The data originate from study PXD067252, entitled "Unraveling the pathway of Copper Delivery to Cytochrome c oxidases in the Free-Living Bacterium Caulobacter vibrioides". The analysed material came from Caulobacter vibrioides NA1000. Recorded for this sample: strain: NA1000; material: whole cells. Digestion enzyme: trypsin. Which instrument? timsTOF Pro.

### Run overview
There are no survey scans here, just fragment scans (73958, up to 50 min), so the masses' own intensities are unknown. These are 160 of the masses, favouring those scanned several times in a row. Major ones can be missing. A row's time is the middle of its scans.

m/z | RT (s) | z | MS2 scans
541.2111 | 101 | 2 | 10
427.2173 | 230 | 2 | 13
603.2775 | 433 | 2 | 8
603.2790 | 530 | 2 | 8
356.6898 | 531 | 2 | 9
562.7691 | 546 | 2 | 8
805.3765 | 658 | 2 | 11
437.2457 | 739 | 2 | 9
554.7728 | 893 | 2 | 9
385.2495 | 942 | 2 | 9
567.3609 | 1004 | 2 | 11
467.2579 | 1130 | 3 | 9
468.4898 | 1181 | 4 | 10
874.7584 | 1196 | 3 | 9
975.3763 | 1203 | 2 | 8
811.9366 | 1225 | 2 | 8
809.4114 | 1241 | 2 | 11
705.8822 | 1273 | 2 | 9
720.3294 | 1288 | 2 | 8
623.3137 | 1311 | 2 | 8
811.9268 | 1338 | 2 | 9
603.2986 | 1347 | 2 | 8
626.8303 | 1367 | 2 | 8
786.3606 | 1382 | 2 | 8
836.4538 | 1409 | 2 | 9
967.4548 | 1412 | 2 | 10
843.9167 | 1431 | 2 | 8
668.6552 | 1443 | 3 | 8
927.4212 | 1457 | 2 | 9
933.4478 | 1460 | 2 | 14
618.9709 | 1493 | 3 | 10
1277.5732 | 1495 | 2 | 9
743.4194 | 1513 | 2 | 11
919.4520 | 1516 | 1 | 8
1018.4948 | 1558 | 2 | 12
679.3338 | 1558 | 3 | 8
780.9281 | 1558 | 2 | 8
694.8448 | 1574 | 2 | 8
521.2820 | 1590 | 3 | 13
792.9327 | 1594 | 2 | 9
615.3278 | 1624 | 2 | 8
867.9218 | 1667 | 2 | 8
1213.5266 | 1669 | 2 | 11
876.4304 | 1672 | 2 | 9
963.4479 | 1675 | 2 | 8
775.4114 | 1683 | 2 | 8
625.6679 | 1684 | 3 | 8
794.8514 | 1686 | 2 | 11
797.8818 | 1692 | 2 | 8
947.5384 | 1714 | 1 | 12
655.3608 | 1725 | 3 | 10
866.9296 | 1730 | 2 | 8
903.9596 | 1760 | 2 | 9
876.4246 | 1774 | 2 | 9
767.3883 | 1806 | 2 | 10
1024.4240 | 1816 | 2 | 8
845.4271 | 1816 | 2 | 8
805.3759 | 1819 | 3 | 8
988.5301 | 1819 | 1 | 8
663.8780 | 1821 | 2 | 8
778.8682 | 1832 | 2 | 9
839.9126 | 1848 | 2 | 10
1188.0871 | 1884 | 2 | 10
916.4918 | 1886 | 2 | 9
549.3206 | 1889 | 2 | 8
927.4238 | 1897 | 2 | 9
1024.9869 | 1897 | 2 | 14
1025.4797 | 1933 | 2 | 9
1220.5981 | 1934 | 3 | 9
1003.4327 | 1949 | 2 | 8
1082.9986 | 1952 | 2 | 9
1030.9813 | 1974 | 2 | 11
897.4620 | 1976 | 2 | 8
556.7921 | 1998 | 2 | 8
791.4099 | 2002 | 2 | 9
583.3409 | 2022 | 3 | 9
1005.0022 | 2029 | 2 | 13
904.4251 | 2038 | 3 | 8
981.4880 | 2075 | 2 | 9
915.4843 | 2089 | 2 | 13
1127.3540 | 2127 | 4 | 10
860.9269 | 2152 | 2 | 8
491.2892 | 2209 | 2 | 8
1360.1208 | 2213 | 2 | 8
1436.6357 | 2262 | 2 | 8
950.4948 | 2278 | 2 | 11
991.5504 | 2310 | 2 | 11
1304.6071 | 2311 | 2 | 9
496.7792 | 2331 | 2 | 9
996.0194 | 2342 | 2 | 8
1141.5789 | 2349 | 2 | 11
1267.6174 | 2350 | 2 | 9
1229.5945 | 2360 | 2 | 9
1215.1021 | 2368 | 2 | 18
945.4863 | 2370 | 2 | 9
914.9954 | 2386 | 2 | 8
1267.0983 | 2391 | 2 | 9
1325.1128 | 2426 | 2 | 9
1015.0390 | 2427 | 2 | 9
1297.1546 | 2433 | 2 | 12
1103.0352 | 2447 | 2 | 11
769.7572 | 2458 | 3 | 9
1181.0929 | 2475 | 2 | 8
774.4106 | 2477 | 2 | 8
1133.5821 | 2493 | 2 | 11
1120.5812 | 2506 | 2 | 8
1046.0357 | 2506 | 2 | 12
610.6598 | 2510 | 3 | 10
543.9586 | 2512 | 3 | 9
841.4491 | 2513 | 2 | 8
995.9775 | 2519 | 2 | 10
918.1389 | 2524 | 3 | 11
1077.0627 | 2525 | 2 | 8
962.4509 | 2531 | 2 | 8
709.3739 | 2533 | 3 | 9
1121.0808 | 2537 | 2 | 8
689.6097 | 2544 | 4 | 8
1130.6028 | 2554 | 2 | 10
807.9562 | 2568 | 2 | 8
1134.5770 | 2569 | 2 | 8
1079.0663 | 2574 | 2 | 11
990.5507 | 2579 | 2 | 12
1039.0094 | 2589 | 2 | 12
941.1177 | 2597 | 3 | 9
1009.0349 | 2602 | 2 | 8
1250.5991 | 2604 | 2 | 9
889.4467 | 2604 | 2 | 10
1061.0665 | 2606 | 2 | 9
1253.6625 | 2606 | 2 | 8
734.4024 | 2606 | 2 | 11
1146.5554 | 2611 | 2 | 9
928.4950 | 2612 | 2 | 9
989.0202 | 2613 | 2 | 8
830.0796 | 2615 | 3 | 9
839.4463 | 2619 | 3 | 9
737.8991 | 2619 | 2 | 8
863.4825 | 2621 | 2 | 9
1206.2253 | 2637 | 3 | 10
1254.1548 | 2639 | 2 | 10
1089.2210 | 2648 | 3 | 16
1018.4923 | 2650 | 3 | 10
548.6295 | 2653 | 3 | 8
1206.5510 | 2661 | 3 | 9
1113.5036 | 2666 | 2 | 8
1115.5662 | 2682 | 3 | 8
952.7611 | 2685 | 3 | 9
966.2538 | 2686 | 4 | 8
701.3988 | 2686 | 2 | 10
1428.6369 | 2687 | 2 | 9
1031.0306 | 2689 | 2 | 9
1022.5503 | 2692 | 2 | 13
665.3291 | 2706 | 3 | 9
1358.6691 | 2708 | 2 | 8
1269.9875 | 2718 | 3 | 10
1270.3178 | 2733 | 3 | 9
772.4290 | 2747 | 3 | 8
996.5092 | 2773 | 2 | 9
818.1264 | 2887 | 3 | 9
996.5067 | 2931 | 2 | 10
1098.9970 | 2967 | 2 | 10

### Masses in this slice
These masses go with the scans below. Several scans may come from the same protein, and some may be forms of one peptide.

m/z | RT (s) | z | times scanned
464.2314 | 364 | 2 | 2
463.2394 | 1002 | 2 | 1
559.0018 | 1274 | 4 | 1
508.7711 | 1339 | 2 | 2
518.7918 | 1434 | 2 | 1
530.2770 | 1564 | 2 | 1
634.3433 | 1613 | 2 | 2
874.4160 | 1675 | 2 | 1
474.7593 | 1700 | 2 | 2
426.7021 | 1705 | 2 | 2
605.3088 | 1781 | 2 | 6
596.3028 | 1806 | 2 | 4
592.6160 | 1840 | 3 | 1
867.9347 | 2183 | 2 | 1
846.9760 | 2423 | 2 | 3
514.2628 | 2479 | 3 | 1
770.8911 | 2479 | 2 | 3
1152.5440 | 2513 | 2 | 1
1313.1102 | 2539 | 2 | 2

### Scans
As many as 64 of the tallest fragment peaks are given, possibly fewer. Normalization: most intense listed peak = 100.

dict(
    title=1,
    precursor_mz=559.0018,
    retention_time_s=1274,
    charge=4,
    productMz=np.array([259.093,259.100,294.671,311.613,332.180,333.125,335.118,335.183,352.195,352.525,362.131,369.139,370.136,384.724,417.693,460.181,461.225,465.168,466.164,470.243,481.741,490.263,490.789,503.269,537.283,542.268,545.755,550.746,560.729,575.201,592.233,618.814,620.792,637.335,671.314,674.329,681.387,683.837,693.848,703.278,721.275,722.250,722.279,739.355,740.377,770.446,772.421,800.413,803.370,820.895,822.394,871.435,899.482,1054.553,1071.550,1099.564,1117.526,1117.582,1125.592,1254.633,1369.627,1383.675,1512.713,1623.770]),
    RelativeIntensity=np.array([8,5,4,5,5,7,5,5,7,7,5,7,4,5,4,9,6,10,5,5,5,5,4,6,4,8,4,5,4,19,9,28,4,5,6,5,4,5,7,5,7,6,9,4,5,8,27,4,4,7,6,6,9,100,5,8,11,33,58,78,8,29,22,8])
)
Assigned peaks:
259.093 int. EE
352.195 y10+++
460.181 b5-H2O
470.243 y9-H2O++
575.201 b6-H2O
618.814 y12-H2O++
683.837 y13-NH3++
703.278 b7-H2O
721.275 b7
820.895 y15++
1054.553 y10
1125.592 y11
1254.633 y12
1383.675 y13
1512.713 y14
1623.770 y15-NH3
ID: GAFSDDQEEEAPSRPAGPHVH 90%

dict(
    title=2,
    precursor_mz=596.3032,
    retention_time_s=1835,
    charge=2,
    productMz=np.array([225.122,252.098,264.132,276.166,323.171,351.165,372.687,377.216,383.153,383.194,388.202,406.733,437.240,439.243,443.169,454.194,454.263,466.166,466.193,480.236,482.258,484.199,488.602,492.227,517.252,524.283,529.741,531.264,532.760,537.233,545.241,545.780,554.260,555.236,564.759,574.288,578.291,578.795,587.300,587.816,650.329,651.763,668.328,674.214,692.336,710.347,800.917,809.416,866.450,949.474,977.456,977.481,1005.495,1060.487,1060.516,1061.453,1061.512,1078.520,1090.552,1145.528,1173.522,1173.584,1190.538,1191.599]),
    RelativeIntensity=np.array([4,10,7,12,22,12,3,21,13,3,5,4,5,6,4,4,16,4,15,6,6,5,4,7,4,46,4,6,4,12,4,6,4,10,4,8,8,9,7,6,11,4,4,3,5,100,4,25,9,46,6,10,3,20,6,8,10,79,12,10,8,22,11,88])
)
Assigned peaks:
225.122 b2-H2O
276.166 y2
377.216 y3
383.194 b4
482.258 b5
524.283 y4
578.291 y5-NH3
587.300 prec-H2O++
668.328 b7
692.336 y6-H2O
710.347 y6
809.416 y7
866.450 y8
949.474 y9
1060.516 y10-H2O
1078.520 y10
1191.599 prec
ID: IET(-h2o)GVDAFTTR 90%

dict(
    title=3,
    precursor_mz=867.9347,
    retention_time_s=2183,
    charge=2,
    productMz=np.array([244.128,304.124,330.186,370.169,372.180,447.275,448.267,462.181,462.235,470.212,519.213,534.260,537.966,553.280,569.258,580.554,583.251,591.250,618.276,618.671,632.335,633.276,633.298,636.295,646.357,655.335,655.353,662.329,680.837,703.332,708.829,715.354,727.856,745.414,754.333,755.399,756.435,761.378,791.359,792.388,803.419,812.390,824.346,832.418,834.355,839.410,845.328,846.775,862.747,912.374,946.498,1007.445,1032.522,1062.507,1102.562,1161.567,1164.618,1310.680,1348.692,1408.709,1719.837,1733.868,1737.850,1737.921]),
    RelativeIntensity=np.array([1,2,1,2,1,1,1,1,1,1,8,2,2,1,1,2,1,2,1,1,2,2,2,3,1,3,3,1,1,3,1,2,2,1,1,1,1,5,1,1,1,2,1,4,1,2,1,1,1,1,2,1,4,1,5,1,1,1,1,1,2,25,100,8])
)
Assigned peaks:
519.213 b4
632.335 y6
703.332 b6
761.378 y7
832.418 y8
1032.522 y10
ID: IM(ox)EELASLAEGETAVR 90%

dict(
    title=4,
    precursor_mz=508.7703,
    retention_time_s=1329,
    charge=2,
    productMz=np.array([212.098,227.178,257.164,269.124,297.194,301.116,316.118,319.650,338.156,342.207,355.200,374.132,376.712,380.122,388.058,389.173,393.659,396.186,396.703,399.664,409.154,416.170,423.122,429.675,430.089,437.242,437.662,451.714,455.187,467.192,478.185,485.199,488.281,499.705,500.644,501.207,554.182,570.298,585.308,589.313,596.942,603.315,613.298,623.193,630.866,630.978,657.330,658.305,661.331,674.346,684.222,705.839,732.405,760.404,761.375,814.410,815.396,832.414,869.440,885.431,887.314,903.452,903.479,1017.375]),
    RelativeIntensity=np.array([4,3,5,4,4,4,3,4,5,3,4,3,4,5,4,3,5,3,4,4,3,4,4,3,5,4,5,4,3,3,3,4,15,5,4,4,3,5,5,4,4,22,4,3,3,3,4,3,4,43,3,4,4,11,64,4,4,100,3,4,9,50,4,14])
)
Assigned peaks:
488.281 y4
603.315 y5
658.305 b7
674.346 y6
761.375 y7
814.410 y8-H2O
815.396 y8-NH3
832.414 y8
885.431 y9-H2O
903.452 y9
ID: IAASADEALR 99%

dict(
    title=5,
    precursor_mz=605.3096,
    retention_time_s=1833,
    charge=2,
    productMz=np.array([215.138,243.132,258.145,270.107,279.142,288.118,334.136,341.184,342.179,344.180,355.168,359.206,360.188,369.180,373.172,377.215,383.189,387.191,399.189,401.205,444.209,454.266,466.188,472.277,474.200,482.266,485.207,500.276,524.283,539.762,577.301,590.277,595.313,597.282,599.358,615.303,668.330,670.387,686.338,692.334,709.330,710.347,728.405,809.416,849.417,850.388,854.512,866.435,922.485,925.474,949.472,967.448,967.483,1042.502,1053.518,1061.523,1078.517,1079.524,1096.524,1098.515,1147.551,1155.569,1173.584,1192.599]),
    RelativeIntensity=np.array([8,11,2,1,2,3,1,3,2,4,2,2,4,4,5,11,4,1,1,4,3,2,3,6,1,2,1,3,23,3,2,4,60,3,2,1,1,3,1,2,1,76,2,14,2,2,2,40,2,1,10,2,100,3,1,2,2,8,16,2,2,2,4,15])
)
Against scan 2, this peptide measures about 18.01 Da heavier. Recurring here: scan 2's y3, y4, y6, y7 and y8. Shifted by that mass: that scan's b4 to 401.205, b5 to 500.276, b7 to 686.338, y9 to 967.483, y10 to 1096.524.
Assigned peaks:
215.138 a2
243.132 b2
258.145 int. TGV
270.107 int. ETG-H2O
288.118 int. ETG
344.180 b3
359.206 y3-H2O
360.188 y3-NH3
373.172 int. TGVD
377.215 y3
383.189 b4-H2O
401.205 b4
472.277 a5
482.266 b5-H2O
500.276 b5
524.283 y4
539.762 y10-H2O++
577.301 y5-H2O
595.313 y5
597.282 b6-H2O
615.303 b6
668.330 b7-H2O
686.338 b7
692.334 y6-H2O
710.347 y6
809.416 y7
849.417 y8-NH3
866.435 y8
949.472 y9-H2O
967.483 y9
1078.517 y10-H2O
1096.524 y10
ID: IETGVDAFTTR 99%

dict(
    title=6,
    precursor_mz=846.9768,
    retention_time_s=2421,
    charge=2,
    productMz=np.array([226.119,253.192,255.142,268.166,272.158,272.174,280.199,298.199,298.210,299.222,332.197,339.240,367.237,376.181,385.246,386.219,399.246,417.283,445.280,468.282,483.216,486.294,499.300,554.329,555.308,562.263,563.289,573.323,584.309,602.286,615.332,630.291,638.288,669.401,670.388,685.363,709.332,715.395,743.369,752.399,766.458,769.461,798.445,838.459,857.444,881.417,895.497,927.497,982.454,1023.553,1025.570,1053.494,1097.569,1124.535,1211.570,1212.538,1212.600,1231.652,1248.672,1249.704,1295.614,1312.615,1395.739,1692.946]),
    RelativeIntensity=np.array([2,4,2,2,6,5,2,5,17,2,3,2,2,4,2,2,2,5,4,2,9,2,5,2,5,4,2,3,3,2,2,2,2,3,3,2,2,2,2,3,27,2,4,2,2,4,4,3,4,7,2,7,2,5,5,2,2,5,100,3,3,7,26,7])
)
Assigned peaks:
226.119 int. PQ
255.142 y2-NH3
268.166 int. PGI
272.174 y2
280.199 b3-H2O
298.210 b3
332.197 int. AIF
386.219 y3
417.283 a4
445.280 b4
483.216 int. PQGAE
499.300 y4
669.401 y6
670.388 b6
766.458 y7
798.445 b8
838.459 prec-NH3++
895.497 y8
927.497 b9
1023.553 y10
1231.652 y12-NH3
1248.672 y12
1395.739 y13
1692.946 prec
ID: IAIFPQGAEPGIINPR 99%

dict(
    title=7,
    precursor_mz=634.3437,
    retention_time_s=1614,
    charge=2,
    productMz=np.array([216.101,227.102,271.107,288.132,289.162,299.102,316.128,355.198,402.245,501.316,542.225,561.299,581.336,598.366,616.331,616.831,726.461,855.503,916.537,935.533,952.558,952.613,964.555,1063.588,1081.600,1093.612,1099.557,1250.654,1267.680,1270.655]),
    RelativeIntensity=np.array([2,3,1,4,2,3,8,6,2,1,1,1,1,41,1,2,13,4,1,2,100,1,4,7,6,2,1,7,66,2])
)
Assigned peaks:
227.102 int. EP
288.132 a2
289.162 y3
316.128 b2
355.198 int. PEK
402.245 y4
501.316 y5
542.225 b4
581.336 y6-NH3
598.366 y6
726.461 y7
855.503 y8
935.533 y9-NH3
952.558 y9
1063.588 y10-H2O
1081.600 y10
1267.680 prec
ID: WEPEKPVLGGR 99%

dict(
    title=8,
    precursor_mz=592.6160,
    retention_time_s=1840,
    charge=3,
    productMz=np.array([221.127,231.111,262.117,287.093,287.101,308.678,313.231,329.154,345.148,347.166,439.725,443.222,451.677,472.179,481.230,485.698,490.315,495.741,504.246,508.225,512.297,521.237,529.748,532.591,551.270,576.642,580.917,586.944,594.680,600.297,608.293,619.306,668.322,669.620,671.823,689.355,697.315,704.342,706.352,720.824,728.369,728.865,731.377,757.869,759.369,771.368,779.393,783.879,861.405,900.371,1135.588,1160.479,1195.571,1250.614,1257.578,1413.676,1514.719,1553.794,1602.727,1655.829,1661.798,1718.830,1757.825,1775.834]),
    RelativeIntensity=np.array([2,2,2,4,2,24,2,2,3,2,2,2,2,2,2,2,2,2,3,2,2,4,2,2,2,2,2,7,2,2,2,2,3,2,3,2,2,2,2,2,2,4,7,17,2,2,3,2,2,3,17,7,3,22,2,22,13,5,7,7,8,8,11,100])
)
Assigned peaks:
262.117 b3
308.678 y5++
329.154 y3-H2O
347.166 y3
439.725 y7++
495.741 y8-NH3++
504.246 y8++
508.225 b5-H2O
586.944 prec-NH3+++
731.377 y6
757.869 y12++
861.405 y7-NH3
1135.588 y9
1160.479 b10
1250.614 y10
1413.676 y11
1514.719 y12
1661.798 y13
1718.830 y14
1775.834 prec
ID: GGFTYDKEFDIRGDR 99%

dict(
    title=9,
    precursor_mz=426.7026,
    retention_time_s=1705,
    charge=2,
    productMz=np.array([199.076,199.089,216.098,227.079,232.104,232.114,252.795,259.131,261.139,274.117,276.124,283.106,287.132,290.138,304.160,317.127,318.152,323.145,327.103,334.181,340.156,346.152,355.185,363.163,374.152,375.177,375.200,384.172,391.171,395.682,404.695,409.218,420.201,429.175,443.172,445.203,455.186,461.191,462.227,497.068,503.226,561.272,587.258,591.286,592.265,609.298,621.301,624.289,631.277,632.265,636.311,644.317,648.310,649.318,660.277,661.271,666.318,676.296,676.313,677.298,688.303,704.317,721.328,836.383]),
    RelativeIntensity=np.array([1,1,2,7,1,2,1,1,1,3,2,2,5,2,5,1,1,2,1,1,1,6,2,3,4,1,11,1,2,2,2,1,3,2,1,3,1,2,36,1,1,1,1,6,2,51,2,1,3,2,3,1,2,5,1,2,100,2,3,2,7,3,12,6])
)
Assigned peaks:
287.132 y2-NH3
304.160 y2
363.163 int. GFSA
375.200 y3
391.171 b3
445.203 y4-NH3
462.227 y4
591.286 y5-H2O
592.265 y5-NH3
609.298 y5
648.310 y6-H2O
660.277 b6-H2O
666.318 y6
ID: WGFSAER 99%

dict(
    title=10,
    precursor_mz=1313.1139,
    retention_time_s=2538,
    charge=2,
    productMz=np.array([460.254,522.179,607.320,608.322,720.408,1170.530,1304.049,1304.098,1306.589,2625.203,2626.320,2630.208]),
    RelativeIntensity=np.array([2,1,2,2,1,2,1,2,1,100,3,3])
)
Assigned peaks:
460.254 y4
607.320 y5
720.408 y6
1170.530 b10
1304.098 prec-H2O++
2625.203 prec
ID: YLYNEDSATIEFDETNLFQANK 30% / YLYNEDSATLEFDETNLFQANK 30%

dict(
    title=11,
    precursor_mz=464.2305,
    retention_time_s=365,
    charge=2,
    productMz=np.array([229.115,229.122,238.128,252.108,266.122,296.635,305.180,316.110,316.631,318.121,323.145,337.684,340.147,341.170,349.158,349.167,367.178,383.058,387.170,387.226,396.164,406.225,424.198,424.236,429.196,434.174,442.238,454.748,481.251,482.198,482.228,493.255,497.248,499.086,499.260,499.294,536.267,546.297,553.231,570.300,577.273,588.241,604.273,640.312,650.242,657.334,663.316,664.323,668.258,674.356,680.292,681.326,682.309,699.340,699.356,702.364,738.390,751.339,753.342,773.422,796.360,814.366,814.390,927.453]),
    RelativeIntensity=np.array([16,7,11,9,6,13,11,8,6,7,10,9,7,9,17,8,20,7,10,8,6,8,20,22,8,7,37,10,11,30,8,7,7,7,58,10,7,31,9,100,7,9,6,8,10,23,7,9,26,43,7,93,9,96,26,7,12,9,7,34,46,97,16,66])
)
Assigned peaks:
229.115 b2
252.108 int. GHG
266.122 int. AGH
305.180 y3
316.110 int. DEA
323.145 int. AGHG
340.147 b3-H2O
341.170 y7-H2O++
429.196 b4
442.238 y4
481.251 y5-H2O
482.228 y5-NH3
499.260 y5
570.300 y6
680.292 b7
681.326 y7-H2O
682.309 y7-NH3
699.340 y7
796.360 y8-H2O
814.366 y8
927.453 prec
ID: LDEAGHGTK 99%

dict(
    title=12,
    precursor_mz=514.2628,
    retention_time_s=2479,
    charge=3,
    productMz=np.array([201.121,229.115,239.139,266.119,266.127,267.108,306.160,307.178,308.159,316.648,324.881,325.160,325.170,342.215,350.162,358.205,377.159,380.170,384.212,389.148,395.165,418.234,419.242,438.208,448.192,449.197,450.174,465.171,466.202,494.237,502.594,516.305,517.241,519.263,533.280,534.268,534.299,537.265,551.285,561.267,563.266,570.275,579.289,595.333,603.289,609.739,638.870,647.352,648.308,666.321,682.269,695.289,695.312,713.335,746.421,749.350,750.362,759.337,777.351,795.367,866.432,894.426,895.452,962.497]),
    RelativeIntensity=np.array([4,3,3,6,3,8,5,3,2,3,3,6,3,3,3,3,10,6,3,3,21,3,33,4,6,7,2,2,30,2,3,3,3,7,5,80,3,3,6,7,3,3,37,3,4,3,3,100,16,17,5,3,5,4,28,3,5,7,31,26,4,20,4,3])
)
Assigned peaks:
201.121 int. LS
266.127 int. HQ
267.108 b2
306.160 y2
377.159 b3-H2O
395.165 b3
419.242 y3
438.208 a4
448.192 b4-H2O
466.202 b4
517.241 y4-NH3
534.268 y4
561.267 b5-H2O
579.289 b5
647.352 y5
648.308 b6-H2O
666.321 b6
746.421 y6
777.351 b7-H2O
795.367 b7
866.432 a8
894.426 b8
962.497 y8
ID: EHQALSEVLDLMR 99%

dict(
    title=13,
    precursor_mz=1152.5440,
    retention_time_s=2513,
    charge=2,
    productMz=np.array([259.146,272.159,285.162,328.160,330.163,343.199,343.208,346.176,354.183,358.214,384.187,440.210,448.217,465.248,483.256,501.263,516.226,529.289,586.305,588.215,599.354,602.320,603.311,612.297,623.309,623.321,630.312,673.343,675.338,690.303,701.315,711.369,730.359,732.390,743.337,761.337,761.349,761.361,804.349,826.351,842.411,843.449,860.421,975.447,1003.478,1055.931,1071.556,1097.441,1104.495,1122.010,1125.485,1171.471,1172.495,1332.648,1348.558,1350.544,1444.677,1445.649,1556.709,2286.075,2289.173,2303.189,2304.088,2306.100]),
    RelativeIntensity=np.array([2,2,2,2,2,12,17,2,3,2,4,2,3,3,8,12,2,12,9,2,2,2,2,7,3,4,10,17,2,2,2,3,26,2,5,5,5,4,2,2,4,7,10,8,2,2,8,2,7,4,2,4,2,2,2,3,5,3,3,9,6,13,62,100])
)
Assigned peaks:
272.159 int. ATV
343.199 int. AATV
343.208 y3
384.187 b5-H2O
483.256 b6-H2O
501.263 b6
529.289 y4
586.305 y5
602.320 a7
612.297 b7-H2O
630.312 b7
673.343 y6
730.359 y7
743.337 b8-H2O
761.349 b8
842.411 b9-H2O
843.449 y8
860.421 b9
975.447 b10
1071.556 y10
1104.495 b11
1348.558 b13
1444.677 y13
1556.709 b15-H2O
2304.088 prec
ID: ASAATVEMVDEEDLIGSGWPAR 99%

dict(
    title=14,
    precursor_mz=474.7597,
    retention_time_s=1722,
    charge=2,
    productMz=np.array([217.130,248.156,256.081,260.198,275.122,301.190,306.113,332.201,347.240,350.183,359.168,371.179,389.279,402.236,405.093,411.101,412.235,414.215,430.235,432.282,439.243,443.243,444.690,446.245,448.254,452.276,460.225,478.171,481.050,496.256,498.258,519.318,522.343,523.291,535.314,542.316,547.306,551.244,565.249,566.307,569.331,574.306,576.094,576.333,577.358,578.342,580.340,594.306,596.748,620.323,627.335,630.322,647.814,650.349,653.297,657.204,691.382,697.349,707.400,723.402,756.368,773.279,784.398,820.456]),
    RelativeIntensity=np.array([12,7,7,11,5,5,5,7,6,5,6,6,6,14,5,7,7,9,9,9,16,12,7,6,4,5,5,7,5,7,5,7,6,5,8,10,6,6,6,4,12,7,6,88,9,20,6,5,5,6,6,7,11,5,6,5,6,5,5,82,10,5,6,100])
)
Assigned peaks:
359.168 int. GPFG
430.235 y9-H2O++
432.282 y4
439.243 y9++
519.318 y5
576.333 y6
723.402 y7
784.398 b9-H2O
820.456 y8
ID: AGPFGSALTK 99%

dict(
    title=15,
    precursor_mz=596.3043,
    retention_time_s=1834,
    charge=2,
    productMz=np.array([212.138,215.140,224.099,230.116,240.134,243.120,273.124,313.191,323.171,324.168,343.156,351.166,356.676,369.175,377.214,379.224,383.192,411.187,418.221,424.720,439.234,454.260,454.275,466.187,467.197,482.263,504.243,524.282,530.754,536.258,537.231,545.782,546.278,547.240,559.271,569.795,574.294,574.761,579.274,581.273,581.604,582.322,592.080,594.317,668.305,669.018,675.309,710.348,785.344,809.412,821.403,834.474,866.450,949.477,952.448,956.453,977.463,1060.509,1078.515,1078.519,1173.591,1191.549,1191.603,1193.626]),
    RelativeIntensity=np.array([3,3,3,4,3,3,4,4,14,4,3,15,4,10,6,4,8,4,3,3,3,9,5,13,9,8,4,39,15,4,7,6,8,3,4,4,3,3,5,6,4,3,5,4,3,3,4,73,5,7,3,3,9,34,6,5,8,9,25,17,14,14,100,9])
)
The same precursor as scan 2 and at about the same time. Recurring here: scan 2's b4, b5, y3, y4, y6, y7, y9 and y10.
Assigned peaks:
215.140 a2
240.134 int. T(-h2o)GV
369.175 int. ET(-h2o)GV
377.214 y3
383.192 b4
424.720 y8-H2O++
482.263 b5
524.282 y4
530.754 y10-H2O++
579.274 b6-H2O
710.348 y6
809.412 y7
949.477 y9
1060.509 y10-H2O
1078.515 y10
1191.603 prec
ID: IET(-h2o)GVDAFTTR 90%

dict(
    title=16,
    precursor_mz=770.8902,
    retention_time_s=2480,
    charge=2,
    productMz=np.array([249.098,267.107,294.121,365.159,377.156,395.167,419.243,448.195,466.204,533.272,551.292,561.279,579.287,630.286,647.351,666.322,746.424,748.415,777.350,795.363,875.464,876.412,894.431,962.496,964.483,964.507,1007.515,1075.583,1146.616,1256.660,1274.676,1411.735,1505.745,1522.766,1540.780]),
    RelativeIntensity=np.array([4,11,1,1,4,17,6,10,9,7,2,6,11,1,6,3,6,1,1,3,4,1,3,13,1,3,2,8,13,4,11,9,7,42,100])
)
Same neutral mass as scan 12, in a different charge state and at about the same time. Shared peaks include that scan's b5, b6, b7, b8, y3, y5, y6 and y8.
Assigned peaks:
249.098 b2-H2O
267.107 b2
377.156 b3-H2O
395.167 b3
419.243 y3
448.195 b4-H2O
466.204 b4
551.292 a5
561.279 b5-H2O
579.287 b5
647.351 y5
666.322 b6
746.424 y6
777.350 b7-H2O
795.363 b7
875.464 y7
876.412 b8-H2O
894.431 b8
962.496 y8
1007.515 b9
1075.583 y9
1146.616 y10
1256.660 y11-H2O
1274.676 y11
1411.735 y12
1540.780 prec
ID: EHQALSEVLDLMR 99%

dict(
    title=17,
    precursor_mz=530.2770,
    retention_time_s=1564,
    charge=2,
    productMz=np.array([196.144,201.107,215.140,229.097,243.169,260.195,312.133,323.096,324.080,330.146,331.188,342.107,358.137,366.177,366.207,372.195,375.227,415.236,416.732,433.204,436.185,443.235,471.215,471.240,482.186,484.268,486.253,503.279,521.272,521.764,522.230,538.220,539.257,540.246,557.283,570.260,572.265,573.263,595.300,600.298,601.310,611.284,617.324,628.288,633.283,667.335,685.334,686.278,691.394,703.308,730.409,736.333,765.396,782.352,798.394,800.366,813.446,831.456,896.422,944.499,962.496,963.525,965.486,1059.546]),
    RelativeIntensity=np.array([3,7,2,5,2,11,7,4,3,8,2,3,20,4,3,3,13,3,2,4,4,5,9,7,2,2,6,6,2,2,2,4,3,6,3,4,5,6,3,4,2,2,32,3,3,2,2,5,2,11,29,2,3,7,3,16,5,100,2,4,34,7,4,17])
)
Assigned peaks:
201.107 a2
215.140 int. TI
229.097 b2
243.169 y2-NH3
260.195 y2
312.133 b3-H2O
330.146 b3
358.137 int. NQD
375.227 y3
415.236 a4
443.235 b4
486.253 y4-NH3
503.279 y4
521.272 prec-H2O++
521.764 prec-NH3++
539.257 b5-H2O
540.246 b5-NH3
557.283 b5
600.298 y5-NH3
617.324 y5
667.335 b6-H2O
685.334 b6
730.409 y6
782.352 b7-H2O
800.366 b7
813.446 y7-H2O
831.456 y7
896.422 b8-NH3
944.499 y8-H2O
962.496 y8
1059.546 prec
ID: PMTINQDLK 99%

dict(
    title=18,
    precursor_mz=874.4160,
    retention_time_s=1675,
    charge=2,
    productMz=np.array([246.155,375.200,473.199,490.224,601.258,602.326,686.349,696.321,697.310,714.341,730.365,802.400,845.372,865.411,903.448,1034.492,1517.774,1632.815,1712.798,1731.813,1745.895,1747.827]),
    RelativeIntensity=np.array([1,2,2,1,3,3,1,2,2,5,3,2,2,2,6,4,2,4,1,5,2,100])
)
Assigned peaks:
246.155 y2
375.200 y3
473.199 b4
601.258 b5
602.326 y6
686.349 y13-H2O++
696.321 b6-H2O
697.310 b6-NH3
714.341 b6
802.400 y8
845.372 b7
865.411 prec-H2O++
903.448 y9
1034.492 y10
1517.774 y14
1632.815 y15
1747.827 prec
ID: DDKNQIMTAEGAVEAR 99%

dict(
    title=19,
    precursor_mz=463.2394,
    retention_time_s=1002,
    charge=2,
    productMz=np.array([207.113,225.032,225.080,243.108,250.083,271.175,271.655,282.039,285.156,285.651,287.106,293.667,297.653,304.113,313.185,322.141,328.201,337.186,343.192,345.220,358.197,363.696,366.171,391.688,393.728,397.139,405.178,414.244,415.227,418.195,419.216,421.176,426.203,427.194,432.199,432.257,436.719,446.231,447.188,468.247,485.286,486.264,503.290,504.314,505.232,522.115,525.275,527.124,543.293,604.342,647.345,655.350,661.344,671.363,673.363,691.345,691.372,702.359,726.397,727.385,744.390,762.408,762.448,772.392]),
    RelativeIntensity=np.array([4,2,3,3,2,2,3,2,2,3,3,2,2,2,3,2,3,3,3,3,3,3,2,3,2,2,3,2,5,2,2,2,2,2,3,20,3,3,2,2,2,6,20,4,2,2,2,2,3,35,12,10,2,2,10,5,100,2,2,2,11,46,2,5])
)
Assigned peaks:
207.113 a2
271.175 y2-NH3
293.667 y6-H2O++
322.141 b3
328.201 y3-NH3
337.186 y7-H2O++
345.220 y3
405.178 b4-H2O
414.244 y4-H2O
415.227 y4-NH3
432.257 y4
485.286 y5-H2O
486.264 y5-NH3
503.290 y5
604.342 y6
673.363 y7-H2O
691.372 y7
744.390 y8-H2O
762.408 y8
ID: YASTASGLR 99%

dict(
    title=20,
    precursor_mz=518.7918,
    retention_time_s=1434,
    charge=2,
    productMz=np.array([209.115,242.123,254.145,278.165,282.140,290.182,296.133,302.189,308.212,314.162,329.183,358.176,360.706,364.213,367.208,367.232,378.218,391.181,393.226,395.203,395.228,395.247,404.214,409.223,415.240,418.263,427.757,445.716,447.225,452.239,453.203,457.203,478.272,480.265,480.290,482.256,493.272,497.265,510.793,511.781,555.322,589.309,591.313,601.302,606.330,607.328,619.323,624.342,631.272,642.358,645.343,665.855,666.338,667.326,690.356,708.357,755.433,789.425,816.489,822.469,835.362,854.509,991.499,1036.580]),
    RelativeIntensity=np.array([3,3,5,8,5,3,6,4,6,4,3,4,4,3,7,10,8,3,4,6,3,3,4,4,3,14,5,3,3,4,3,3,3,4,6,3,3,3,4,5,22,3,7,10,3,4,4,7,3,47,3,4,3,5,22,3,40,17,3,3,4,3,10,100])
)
Assigned peaks:
254.145 a3
278.165 y5++
282.140 b3
296.133 int. SHA
367.232 a4
378.218 y7++
395.203 int. SHAV
395.228 b4
418.263 y4
427.757 y8++
482.256 b5
555.322 y5
601.302 b6-H2O
619.323 b6
624.342 y6-H2O
642.358 y6
690.356 b7
755.433 y7
789.425 b8
854.509 y8
1036.580 prec
ID: (pyro)-QAVISHAVTK 99%

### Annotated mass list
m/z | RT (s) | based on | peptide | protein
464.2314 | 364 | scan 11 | LDEAGHGTK | Type I restriction-modification system specificity subunit (A0A0H3C7H7)
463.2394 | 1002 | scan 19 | YASTASGLR | lptD
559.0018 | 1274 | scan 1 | GAFSDDQEEEAPSRPAGPHVH | Uncharacterized protein (A0A0H3C9Y6)
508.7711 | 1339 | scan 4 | IAASADEALR | Uncharacterized protein (A0A0H3C9Y6)
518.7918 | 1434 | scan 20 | (pyro)-QAVISHAVTK | Type I restriction-modification system specificity subunit (A0A0H3C7H7)
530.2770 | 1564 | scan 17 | PMTINQDLK | Type I restriction-modification system specificity subunit (A0A0H3C7H7)
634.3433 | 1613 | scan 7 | WEPEKPVLGGR | lptD
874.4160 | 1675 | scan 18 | DDKNQIMTAEGAVEAR | lptD
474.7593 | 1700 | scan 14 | AGPFGSALTK | Type I restriction-modification system specificity subunit (A0A0H3C7H7)
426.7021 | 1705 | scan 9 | WGFSAER | lptD
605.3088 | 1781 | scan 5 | IETGVDAFTTR | lptD
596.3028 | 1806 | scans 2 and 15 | IET(-h2o)GVDAFTTR | lptD
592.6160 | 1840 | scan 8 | GGFTYDKEFDIRGDR | lptD
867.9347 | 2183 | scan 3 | IM(ox)EELASLAEGETAVR | Uncharacterized protein (A0A0H3C9Y6)
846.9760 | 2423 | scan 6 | IAIFPQGAEPGIINPR | Type I restriction-modification system specificity subunit (A0A0H3C7H7)
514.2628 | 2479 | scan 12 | EHQALSEVLDLMR | Uncharacterized protein (A0A0H3C9Y6)
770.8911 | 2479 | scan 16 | EHQALSEVLDLMR | Uncharacterized protein (A0A0H3C9Y6)
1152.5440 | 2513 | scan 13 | ASAATVEMVDEEDLIGSGWPAR | Uncharacterized protein (A0A0H3C9Y6)
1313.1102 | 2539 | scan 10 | YLYNEDSATIEFDETNLFQANK (only a guess) | lptD, if the peptide is right

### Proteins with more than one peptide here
- Scans 1, 3, 4, 12, 13 and 16: 5 peptides of Uncharacterized protein (CCNA_02774, A0A0H3C9Y6). These scans cover residues 34-49, 81-93, 95-126 and 132-152 of its 152 residues.
- Scans 2, 5, 7, 8, 9, 15, 18 and 19: 6 peptides of LPS-assembly protein LptD (lptD, A0A0H3CA88). These scans cover residues 79-94, 302-316, 340-346, 431-441, 692-702 and 777-785 of its 809 residues. Scan 10 may belong here too.
- Scans 6, 11, 14, 17 and 20: 5 peptides of Type I restriction-modification system specificity subunit (CCNA_00657, A0A0H3C7H7). These scans cover residues 112-120, 148-156, 209-218, 255-264 and 321-336 of its 450 residues.